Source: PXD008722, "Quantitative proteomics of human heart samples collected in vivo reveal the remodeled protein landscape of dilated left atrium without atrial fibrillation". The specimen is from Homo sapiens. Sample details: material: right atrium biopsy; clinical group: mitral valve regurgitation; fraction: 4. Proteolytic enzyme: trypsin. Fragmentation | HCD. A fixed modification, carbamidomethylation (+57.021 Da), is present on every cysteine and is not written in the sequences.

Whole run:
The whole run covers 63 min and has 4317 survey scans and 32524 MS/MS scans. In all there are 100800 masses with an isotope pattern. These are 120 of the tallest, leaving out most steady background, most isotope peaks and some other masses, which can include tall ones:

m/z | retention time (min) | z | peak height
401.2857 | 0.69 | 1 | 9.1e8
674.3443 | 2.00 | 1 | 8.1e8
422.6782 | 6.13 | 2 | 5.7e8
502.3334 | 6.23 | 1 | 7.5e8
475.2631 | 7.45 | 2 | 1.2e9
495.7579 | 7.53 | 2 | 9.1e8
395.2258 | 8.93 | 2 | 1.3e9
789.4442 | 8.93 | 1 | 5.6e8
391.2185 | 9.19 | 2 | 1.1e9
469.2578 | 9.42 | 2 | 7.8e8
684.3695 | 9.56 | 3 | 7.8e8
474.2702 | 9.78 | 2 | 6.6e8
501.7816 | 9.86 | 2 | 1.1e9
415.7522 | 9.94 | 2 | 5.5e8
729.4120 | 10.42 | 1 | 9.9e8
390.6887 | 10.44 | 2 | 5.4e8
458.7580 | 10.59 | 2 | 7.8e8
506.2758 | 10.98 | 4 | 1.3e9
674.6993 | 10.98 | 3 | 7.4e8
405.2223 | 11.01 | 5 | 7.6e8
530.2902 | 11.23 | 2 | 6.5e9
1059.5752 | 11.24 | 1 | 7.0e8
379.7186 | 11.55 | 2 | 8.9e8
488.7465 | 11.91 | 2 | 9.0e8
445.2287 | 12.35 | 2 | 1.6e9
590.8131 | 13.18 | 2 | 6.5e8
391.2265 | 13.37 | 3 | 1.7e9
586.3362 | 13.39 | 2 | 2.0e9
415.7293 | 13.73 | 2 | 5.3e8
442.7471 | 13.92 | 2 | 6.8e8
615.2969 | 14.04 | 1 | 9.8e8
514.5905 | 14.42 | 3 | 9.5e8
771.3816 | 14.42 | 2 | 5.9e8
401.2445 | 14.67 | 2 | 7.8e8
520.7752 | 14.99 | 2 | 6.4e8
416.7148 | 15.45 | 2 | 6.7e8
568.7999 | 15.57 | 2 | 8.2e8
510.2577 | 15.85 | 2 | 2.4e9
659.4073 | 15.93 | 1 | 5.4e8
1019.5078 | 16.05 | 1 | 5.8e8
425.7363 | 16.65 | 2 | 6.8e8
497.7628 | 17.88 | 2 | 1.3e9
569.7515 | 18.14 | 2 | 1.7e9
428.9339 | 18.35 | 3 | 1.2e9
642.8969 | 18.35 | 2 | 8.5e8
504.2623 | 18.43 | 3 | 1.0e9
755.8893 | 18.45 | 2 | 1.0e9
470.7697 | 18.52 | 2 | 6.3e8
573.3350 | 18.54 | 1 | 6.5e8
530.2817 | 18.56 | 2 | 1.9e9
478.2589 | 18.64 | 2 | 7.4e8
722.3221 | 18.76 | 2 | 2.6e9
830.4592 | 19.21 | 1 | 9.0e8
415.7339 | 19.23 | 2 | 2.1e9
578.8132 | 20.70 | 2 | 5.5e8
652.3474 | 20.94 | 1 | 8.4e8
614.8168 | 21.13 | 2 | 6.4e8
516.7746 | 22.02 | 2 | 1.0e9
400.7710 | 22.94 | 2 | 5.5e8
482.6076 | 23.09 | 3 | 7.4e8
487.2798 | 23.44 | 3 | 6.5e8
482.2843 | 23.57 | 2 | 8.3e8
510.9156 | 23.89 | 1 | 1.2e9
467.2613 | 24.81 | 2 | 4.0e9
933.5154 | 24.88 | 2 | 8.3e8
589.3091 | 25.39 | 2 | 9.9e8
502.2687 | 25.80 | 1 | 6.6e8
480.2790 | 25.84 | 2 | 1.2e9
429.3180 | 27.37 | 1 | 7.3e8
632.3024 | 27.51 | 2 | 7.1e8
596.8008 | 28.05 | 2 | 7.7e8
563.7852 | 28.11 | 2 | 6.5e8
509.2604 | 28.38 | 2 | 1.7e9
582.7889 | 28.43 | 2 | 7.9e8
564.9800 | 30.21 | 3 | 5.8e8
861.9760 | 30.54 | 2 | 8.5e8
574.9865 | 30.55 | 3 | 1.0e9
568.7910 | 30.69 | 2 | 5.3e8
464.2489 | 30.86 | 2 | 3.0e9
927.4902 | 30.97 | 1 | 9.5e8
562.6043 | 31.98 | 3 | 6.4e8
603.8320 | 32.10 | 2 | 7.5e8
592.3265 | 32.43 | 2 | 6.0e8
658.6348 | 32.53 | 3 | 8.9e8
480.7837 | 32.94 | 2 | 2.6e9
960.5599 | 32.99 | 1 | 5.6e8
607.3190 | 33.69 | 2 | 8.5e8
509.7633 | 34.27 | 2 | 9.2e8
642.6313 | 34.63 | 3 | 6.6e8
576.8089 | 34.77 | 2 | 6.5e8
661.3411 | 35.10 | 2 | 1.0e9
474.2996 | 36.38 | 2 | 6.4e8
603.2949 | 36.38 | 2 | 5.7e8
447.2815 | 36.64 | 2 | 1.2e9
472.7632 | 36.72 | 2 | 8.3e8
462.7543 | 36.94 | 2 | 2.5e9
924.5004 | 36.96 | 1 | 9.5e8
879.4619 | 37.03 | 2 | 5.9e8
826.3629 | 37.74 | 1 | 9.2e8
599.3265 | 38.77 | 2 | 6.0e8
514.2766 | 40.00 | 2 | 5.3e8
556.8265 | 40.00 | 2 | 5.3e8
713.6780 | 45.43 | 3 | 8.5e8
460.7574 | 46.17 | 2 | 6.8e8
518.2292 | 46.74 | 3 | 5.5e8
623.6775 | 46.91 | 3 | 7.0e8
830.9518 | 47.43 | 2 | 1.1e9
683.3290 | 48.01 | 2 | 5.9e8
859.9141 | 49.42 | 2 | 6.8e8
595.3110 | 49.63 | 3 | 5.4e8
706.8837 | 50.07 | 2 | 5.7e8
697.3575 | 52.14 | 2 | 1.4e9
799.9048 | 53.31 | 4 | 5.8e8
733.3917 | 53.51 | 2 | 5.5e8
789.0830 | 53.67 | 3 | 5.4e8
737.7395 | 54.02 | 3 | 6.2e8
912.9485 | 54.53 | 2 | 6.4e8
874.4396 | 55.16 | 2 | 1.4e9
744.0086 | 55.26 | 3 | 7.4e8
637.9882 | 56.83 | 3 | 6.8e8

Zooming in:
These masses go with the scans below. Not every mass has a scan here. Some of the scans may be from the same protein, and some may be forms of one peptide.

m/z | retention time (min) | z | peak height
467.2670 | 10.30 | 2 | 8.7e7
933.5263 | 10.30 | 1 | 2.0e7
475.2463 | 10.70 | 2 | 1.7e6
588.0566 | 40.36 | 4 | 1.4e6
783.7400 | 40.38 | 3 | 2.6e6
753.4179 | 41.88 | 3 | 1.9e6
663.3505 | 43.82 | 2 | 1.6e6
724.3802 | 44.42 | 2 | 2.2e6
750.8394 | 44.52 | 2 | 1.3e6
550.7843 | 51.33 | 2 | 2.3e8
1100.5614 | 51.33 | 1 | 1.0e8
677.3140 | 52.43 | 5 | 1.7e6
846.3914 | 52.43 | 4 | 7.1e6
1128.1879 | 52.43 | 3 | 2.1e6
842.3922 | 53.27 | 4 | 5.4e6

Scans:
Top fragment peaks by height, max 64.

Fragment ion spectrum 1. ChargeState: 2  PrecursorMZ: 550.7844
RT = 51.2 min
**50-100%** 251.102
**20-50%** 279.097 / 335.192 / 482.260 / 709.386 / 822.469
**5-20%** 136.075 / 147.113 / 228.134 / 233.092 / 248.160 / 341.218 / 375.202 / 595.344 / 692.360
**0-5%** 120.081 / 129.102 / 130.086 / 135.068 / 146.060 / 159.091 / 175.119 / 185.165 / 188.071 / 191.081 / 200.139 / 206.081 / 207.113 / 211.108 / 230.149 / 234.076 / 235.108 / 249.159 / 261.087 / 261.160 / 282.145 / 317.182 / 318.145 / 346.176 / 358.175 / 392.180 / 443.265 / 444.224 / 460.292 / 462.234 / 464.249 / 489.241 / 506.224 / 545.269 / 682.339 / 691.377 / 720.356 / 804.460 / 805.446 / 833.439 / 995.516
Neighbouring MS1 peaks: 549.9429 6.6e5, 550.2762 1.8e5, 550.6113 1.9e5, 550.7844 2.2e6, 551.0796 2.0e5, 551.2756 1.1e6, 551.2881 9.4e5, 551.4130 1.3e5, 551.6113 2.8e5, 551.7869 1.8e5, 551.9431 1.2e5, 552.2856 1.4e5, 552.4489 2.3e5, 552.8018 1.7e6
Suggested sequence: DYINLFSTK
Reliability: 99%
Runners-up: -
Fragment ions: immonium F at 120.081 | y1-H2O at 129.102 | y1-NH3 at 130.086 | immonium Y at 136.075 | y1 at 147.113 | internal IN-CO at 200.139 | internal FS-CO at 207.113 | internal IN at 228.134 | y2-H2O at 230.149 | internal FS at 235.108 | y2 at 248.160 | a2 at 251.102 | b2-H2O at 261.087 | internal LF at 261.160 | b2 at 279.097 | y3-H2O at 317.182 | y3 at 335.192 | internal INL at 341.218 | internal NLF at 375.202 | b3 at 392.180 | internal NLFS at 462.234 | y4-H2O at 464.249 | y4 at 482.260 | b4 at 506.224 | y5 at 595.344 | y6-H2O at 691.377 | y6-NH3 at 692.360 | y6 at 709.386 | y7-H2O at 804.460 | y7-NH3 at 805.446 | y7 at 822.469

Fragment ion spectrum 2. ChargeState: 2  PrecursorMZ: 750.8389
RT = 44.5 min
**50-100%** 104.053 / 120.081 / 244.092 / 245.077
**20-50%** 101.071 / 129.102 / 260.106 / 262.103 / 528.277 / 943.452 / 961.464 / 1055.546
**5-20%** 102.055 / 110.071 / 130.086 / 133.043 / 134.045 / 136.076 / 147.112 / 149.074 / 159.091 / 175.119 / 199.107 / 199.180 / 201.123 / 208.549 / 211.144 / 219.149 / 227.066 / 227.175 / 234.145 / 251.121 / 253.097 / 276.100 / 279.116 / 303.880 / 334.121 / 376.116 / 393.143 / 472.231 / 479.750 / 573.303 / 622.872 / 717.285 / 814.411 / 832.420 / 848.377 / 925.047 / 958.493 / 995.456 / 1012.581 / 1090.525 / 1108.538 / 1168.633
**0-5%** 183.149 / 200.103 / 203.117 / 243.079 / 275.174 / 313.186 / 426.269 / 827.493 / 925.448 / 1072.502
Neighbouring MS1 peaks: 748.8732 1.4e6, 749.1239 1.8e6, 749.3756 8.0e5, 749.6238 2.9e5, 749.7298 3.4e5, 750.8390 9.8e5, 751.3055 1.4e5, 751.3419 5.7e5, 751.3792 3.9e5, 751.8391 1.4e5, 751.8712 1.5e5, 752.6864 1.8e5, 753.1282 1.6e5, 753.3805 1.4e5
Suggested sequence: ILAQM[Oxidation]TGTEFMQD
Reliability: 99%
Runners-up: -
Fragment ions: immonium Q at 101.071 | immonium E at 102.055 | immonium M at 104.053 | immonium F at 120.081 | y1 at 134.045 | a2 at 199.180 | internal AQ at 200.103 | b2 at 227.175 | y2-H2O at 244.092 | y2-NH3 at 245.077 | internal FM-CO at 251.121 | internal MQ at 260.106 | y2 at 262.103 | internal QM[Oxidation] at 276.100 | internal FM at 279.116 | internal LAQ at 313.186 | y3-NH3 at 376.116 | y3 at 393.143 | b4 at 426.269 | b5 at 573.303 | b8-H2O at 814.411 | b8 at 832.420 | b9-H2O at 943.452 | b9 at 961.464 | b10-H2O at 1090.525 | b10 at 1108.538

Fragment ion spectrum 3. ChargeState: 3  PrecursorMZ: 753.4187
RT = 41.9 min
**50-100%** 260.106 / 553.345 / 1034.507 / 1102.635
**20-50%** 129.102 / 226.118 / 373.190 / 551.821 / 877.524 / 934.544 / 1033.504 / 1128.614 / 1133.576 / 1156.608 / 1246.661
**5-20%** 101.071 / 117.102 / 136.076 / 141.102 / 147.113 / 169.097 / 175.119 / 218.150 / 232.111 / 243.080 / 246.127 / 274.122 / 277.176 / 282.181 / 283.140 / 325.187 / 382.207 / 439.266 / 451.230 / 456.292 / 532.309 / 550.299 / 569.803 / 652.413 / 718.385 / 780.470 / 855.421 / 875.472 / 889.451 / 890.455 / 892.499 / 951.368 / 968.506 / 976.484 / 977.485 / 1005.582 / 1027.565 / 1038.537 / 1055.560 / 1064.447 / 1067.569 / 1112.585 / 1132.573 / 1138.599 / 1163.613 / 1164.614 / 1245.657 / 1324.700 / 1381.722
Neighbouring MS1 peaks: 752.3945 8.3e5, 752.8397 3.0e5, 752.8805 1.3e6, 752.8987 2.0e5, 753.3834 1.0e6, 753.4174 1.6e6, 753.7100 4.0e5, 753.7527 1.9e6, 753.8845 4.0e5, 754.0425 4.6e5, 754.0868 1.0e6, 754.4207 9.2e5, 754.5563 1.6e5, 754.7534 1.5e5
Suggested sequence: QTLPR[Methyl]GGPAYTPAGPQVPPLAR
Reliability: 75%
Runners-up: something else, 25%
Fragment ions: a1 at 101.071 | immonium Y at 136.076 | internal PA-CO at 141.102 | internal PA at 169.097 | y1 at 175.119 | internal PQ at 226.118 | y5^2 at 277.176 | internal PLA at 282.181 | internal GPQ at 283.140 | b3-H2O at 325.187 | internal GPQV at 382.207 | y8^2 at 439.266 | internal PAGPQ at 451.230 | y4 at 456.292 | internal PAGPQV at 550.299 | y11^2 at 551.821 | y5 at 553.345 | b11-H2O^2 at 569.803 | y6 at 652.413 | y7 at 780.470 | b9-NH3 at 875.472 | y8 at 877.524 | b9 at 892.499 | y9 at 934.544 | y10 at 1005.582 | a10 at 1027.565 | b10-NH3 at 1038.537 | b10 at 1055.560 | y11 at 1102.635 | a11 at 1128.614 | b11-H2O at 1138.599 | b11 at 1156.608 | b13 at 1324.700 | b14 at 1381.722

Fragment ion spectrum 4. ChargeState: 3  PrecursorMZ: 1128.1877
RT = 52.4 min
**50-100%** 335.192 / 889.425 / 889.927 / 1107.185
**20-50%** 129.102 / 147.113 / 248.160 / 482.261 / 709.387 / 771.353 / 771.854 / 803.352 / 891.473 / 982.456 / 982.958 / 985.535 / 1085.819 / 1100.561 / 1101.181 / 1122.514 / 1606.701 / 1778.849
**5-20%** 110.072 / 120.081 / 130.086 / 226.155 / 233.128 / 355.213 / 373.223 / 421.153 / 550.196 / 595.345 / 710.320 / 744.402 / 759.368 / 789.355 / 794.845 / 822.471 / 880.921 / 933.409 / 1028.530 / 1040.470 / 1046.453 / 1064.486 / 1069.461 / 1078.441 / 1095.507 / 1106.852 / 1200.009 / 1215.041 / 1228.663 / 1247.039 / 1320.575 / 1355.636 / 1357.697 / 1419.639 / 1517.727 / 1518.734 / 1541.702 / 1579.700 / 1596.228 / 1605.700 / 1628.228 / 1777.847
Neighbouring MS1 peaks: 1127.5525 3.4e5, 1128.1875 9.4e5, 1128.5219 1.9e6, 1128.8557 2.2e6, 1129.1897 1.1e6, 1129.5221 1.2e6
Relative to scan 1, this peptide measures about 2281.99 Da heavier. The peaks in common include scan 1's y1, y2, y3, y4, y5, y6 and y7.
Suggested sequence: KPFGNSLFHM[Oxidation]EDGEPYCEKDYINLFSTK
Reliability: 99%
Runners-up: -
Fragment ions: immonium H at 110.072 | immonium F at 120.081 | y1-H2O at 129.102 | y1-NH3 at 130.086 | y1 at 147.113 | b2 at 226.155 | y2 at 248.160 | y3 at 335.192 | b3-H2O at 355.213 | b3 at 373.223 | internal PYC at 421.153 | y4 at 482.261 | internal EPYC at 550.196 | y5 at 595.345 | y6 at 709.387 | b12^2 at 710.320 | b7 at 744.402 | y12^2 at 759.368 | b14-NH3^2 at 794.845 | b14^2 at 803.352 | y7 at 822.471 | y14-NH3^2 at 880.921 | y14^2 at 889.425 | y14^2 isotope at 889.927 | b8 at 891.473 | b16^2 at 933.409 | y16^2 at 982.456 | y16^2 isotope at 982.958 | y8 at 985.535 | b9 at 1028.530 | y9 at 1100.561 | p-CH4SO^3 at 1106.852 | p-NH3^3 at 1122.514 | y10 at 1228.663 | b12-CH4SO at 1355.636 | y11 at 1357.697 | b12 at 1419.639 | y12 at 1517.727 | y12 isotope at 1518.734 | b14-CH4SO at 1541.702 | b14 at 1605.700 | b14 isotope at 1606.701 | y14 at 1777.847 | y14 isotope at 1778.849

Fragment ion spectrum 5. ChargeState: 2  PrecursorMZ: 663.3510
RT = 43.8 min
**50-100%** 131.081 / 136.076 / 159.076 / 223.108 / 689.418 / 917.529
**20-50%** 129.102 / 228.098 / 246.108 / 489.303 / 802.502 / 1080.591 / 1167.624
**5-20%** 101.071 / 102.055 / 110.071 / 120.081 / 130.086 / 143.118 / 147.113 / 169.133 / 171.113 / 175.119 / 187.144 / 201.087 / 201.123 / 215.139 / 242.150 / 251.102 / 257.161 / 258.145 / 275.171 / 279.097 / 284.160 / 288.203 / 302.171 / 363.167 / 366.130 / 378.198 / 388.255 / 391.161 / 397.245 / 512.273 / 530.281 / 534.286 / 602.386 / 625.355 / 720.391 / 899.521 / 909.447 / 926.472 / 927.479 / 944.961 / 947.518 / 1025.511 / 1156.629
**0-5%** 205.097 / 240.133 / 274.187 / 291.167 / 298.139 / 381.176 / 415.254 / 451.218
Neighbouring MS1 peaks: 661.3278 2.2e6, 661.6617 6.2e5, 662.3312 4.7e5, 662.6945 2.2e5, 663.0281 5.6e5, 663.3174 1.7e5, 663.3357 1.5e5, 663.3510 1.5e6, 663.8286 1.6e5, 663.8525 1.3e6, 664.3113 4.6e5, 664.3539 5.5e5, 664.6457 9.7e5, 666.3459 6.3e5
Suggested sequence: SASYN[Deamidated]LSLTLQK
Reliability: 99%
Runners-up: -
Fragment ions: immonium Q at 101.071 | y1-H2O at 129.102 | y1-NH3 at 130.086 | a2 at 131.081 | immonium Y at 136.076 | y1 at 147.113 | b2 at 159.076 | internal LT-CO at 187.144 | internal LS at 201.123 | internal LT at 215.139 | internal SY-CO at 223.108 | b3-H2O at 228.098 | internal LQ at 242.150 | b3 at 246.108 | internal SY at 251.102 | y2-H2O at 257.161 | y2-NH3 at 258.145 | y2 at 275.171 | internal YN[Deamidated] at 279.097 | internal SLT-H2O at 284.160 | internal SLT at 302.171 | internal SYN[Deamidated] at 366.130 | y3 at 388.255 | b4-H2O at 391.161 | internal LSLT at 415.254 | y4 at 489.303 | y5 at 602.386 | y6 at 689.418 | y7 at 802.502 | y8-H2O at 899.521 | y8 at 917.529 | y9 at 1080.591 | y10 at 1167.624

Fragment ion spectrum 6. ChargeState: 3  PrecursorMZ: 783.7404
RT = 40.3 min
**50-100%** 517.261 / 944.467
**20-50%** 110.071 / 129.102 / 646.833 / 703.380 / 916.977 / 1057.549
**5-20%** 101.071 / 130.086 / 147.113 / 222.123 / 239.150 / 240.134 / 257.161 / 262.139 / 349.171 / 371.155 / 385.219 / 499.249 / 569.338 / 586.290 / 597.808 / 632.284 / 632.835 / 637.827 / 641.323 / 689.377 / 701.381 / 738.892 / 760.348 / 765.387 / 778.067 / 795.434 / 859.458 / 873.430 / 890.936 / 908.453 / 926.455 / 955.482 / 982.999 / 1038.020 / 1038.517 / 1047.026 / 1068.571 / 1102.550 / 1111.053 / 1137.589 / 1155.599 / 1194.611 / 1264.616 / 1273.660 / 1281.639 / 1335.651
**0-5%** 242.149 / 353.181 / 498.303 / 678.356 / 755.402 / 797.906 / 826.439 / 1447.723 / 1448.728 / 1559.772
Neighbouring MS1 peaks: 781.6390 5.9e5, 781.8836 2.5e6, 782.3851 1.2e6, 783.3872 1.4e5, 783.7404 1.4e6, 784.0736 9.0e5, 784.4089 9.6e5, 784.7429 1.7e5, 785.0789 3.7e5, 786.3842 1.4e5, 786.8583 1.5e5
Suggested sequence: KQQLAGEAEISHLALQDPASDK
Reliability: 99%
Runners-up: -
Fragment ions: immonium Q at 101.071 | immonium H at 110.071 | y1-H2O at 129.102 | y1-NH3 at 130.086 | y1 at 147.113 | b2-H2O at 239.150 | b2-NH3 at 240.134 | internal QL at 242.149 | b2 at 257.161 | y2 at 262.139 | y3 at 349.171 | internal DPAS at 371.155 | b3 at 385.219 | b4 at 498.303 | y5-H2O at 499.249 | y5 at 517.261 | b5 at 569.338 | y11^2 at 597.808 | y6 at 632.284 | b12-H2O^2 at 637.827 | y12^2 at 641.323 | b12^2 at 646.833 | b13^2 at 703.380 | b14^2 at 738.892 | b7 at 755.402 | y7 at 760.348 | p-NH3^3 at 778.067 | b15^2 at 795.434 | y15^2 at 797.906 | b8 at 826.439 | b16^2 at 859.458 | y8 at 873.430 | y17^2 at 890.936 | b17^2 at 916.977 | y18^2 at 926.455 | y9 at 944.467 | b9 at 955.482 | y19^2 at 982.999 | y20-H2O^2 at 1038.020 | y20-NH3^2 at 1038.517 | y20^2 at 1047.026 | y10 at 1057.549 | b10 at 1068.571 | y21-NH3^2 at 1102.550 | y21^2 at 1111.053 | b11-H2O at 1137.589 | b11 at 1155.599 | y11 at 1194.611 | y12-NH3 at 1264.616 | y12 at 1281.639

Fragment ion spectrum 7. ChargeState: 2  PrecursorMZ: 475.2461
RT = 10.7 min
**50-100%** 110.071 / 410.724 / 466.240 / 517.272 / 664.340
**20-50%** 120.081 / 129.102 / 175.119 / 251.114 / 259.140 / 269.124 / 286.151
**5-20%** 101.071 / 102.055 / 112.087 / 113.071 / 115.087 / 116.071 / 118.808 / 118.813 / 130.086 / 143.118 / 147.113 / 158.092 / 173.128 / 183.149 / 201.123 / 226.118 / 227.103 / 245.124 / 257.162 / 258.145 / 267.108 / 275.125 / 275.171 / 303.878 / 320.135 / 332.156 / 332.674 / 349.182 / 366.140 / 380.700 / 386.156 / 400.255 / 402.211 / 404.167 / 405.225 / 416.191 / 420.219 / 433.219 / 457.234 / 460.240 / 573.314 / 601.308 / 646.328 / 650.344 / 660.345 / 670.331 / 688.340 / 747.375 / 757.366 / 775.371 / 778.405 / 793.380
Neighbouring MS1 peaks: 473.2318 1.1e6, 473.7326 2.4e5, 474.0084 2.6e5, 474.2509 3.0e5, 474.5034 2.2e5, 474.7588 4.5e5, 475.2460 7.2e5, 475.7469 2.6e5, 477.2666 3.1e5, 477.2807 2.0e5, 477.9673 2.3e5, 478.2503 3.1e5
Suggested sequence: ERFPASSR
Reliability: 99%
Runners-up: -
Fragment ions: a1 at 102.055 | immonium R-NH3 at 112.087 | immonium F at 120.081 | y1-NH3 at 158.092 | y1 at 175.119 | y2-NH3 at 245.124 | y5^2 at 259.140 | b2-NH3 at 269.124 | b2 at 286.151 | y3-NH3 at 332.156 | y6^2 at 332.674 | y3 at 349.182 | y4-H2O at 402.211 | a3 at 405.225 | y7^2 at 410.724 | b3-NH3 at 416.191 | y4 at 420.219 | b3 at 433.219 | p-H2O^2 at 466.240 | y5 at 517.272 | a5 at 573.314 | b5 at 601.308 | y6-H2O at 646.328 | a6 at 660.345 | y6 at 664.340 | b6-H2O at 670.331 | b6 at 688.340 | a7 at 747.375 | b7-H2O at 757.366 | b7 at 775.371

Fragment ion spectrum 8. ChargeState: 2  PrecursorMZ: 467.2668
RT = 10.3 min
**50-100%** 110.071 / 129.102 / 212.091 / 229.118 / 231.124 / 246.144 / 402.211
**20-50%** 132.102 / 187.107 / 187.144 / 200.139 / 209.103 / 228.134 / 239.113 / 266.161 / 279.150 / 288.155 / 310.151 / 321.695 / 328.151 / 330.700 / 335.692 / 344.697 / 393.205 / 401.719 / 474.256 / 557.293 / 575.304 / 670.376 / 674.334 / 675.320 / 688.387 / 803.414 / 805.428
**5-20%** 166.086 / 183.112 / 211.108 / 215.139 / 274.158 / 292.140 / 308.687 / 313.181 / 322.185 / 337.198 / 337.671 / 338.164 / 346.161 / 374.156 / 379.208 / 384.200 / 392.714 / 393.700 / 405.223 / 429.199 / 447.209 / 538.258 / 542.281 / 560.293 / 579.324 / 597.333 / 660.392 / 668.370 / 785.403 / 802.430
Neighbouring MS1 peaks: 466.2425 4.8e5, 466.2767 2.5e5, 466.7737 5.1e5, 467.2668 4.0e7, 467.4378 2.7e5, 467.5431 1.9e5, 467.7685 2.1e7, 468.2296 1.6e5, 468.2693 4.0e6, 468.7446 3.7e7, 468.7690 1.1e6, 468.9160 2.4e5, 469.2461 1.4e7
Suggested sequence: KHAHTINL
Reliability: 99%
Runners-up: -
Fragment ions: immonium H at 110.071 | y1 at 132.102 | internal TI-CO at 187.144 | internal HA at 209.103 | internal TI at 215.139 | y2-H2O at 228.134 | y2-NH3 at 229.118 | internal HT at 239.113 | y2 at 246.144 | b2 at 266.161 | b5-H2O^2 at 279.150 | b5^2 at 288.155 | internal AHT-H2O at 292.140 | internal AHT at 310.151 | b6-H2O^2 at 335.692 | b3 at 337.198 | b6^2 at 344.697 | internal HAH at 346.161 | b7-H2O^2 at 392.714 | b7-NH3^2 at 393.205 | b7^2 at 401.719 | internal HAHT at 447.209 | b4 at 474.256 | b5-H2O at 557.293 | b5 at 575.304 | y5-H2O at 579.324 | y5 at 597.333 | a6 at 660.392 | y6 at 668.370 | b6-H2O at 670.376 | b6 at 688.387 | b7-NH3 at 785.403 | b7 at 802.430 | y7 at 805.428

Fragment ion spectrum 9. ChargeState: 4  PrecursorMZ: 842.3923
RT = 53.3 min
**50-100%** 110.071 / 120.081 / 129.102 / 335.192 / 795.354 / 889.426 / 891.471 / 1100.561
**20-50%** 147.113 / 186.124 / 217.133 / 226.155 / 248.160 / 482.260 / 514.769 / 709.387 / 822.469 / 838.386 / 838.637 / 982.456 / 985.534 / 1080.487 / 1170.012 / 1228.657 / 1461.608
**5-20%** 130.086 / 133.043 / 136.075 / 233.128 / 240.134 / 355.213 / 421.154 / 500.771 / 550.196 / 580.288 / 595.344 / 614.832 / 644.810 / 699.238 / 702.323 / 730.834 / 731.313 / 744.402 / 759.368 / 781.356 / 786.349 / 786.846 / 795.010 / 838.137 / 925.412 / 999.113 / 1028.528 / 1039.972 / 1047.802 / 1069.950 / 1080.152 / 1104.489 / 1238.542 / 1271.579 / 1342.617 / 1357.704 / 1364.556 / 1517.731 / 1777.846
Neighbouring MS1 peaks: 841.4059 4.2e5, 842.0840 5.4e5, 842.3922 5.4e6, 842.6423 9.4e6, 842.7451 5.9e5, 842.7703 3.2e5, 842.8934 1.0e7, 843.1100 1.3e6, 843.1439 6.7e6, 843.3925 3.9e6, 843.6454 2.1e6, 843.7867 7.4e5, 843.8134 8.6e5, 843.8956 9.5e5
Compared with scan 4, the neutral mass is about 16.00 Da lighter. Recurring here: that scan's y9, y10, y11, y12, y12^2, y14, y14^2 and y16^2. Shifted by that mass, divided by the ion's charge: scan 4's b12^2 to 702.323, b14^2 to 795.354, b16^2 to 925.412.
Suggested sequence: KPFGNSLFHMEDGEPYCEKDYINLFSTK
Reliability: 99%
Runners-up: -
Fragment ions: immonium H at 110.071 | immonium F at 120.081 | y1-H2O at 129.102 | y1-NH3 at 130.086 | immonium C(cam) at 133.043 | immonium Y at 136.075 | y1 at 147.113 | b2 at 226.155 | y2 at 248.160 | y3 at 335.192 | b3-H2O at 355.213 | internal PYC at 421.154 | y4 at 482.260 | b9^2 at 514.769 | internal EPYC at 550.196 | b10^2 at 580.288 | y5 at 595.344 | y10^2 at 614.832 | b11^2 at 644.810 | b12^2 at 702.323 | y6 at 709.387 | b13^2 at 730.834 | b7 at 744.402 | y12^2 at 759.368 | b14-H2O^2 at 786.349 | b14-NH3^2 at 786.846 | b14^2 at 795.354 | y7 at 822.469 | p-NH3^4 at 838.137 | p-NH3^4 isotope at 838.386 | p-NH3^4 2nd isotope at 838.637 | y14^2 at 889.426 | b8 at 891.471 | b16^2 at 925.412 | y16^2 at 982.456 | y8 at 985.534 | b9 at 1028.528 | y17^2 at 1039.972 | y26^3 at 1047.802 | b18^2 at 1069.950 | y27^3 at 1080.152 | y27^3 isotope at 1080.487 | y9 at 1100.561 | y18^2 at 1104.489 | y19^2 at 1170.012 | y10 at 1228.657 | y20^2 at 1238.542 | b11-NH3 at 1271.579 | y11 at 1357.704 | y12 at 1517.731 | y14 at 1777.846

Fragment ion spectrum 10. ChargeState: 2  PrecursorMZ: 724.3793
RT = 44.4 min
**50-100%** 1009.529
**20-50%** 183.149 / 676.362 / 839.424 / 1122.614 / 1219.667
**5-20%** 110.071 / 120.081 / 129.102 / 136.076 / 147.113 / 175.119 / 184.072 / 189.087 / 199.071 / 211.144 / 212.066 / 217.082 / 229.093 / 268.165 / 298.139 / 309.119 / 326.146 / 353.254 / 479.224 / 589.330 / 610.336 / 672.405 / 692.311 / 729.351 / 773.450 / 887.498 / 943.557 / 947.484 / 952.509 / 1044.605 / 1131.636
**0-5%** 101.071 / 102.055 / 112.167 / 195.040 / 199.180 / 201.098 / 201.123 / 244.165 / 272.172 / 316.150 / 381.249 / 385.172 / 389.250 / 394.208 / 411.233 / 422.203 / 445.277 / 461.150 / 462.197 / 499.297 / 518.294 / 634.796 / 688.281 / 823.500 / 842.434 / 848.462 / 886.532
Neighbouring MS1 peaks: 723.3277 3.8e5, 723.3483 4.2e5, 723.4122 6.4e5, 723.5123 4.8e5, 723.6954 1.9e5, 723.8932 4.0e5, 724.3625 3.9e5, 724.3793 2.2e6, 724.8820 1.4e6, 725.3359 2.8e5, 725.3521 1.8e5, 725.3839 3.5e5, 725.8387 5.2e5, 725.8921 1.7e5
Suggested sequence: NNPIGLYSAETLR
Reliability: 99%
Runners-up: -
Fragment ions: immonium E at 102.055 | immonium Y at 136.076 | y1 at 175.119 | internal PI-CO at 183.149 | a2 at 201.098 | internal PI at 211.144 | b2-NH3 at 212.066 | b2 at 229.093 | internal PIG at 268.165 | b3-NH3 at 309.119 | b3 at 326.146 | internal PIGL at 381.249 | y3 at 389.250 | b4-NH3 at 422.203 | b5-NH3 at 479.224 | y4 at 518.294 | y5 at 589.330 | y11^2 at 610.336 | y6 at 676.362 | y7 at 839.424 | y8 at 952.509 | y9 at 1009.529 | y10 at 1122.614 | y11 at 1219.667

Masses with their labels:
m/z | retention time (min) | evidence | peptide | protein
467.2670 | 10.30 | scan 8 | KHAHTINL | LDB3
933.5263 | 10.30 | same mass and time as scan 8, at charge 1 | KHAHTINL | LDB3
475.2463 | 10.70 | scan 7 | ERFPASSR | LDB3
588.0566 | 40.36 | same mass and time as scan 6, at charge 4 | KQQLAGEAEISHLALQDPASDK | TACC2
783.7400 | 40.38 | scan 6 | KQQLAGEAEISHLALQDPASDK | TACC2
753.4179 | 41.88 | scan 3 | QTLPR[Methyl]GGPAYTPAGPQVPPLAR (uncertain) | LDB3, if the peptide is right
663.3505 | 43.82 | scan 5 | SASYN[Deamidated]LSLTLQK | LDB3
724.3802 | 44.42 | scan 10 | NNPIGLYSAETLR | LDB3
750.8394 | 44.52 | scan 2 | ILAQM[Oxidation]TGTEFMQD | LDB3
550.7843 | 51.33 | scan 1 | DYINLFSTK | LDB3
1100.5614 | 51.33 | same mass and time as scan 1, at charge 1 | DYINLFSTK | LDB3
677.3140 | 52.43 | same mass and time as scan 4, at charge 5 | KPFGNSLFHM[Oxidation]EDGEPYCEKDYINLFSTK | LDB3
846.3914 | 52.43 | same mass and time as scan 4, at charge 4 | KPFGNSLFHM[Oxidation]EDGEPYCEKDYINLFSTK | LDB3
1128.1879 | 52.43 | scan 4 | KPFGNSLFHM[Oxidation]EDGEPYCEKDYINLFSTK | LDB3
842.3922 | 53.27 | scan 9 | KPFGNSLFHMEDGEPYCEKDYINLFSTK | LDB3

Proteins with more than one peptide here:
- Scans 1, 2, 4, 5, 7, 8, 9 and 10: 7 peptides of LIM domain-binding protein 3 (LDB3, O75112). These scans cover residues 71-82, 196-208, 277-289, 540-547, 641-668 and 720-727 of its 727 residues. Scan 3 may belong here too.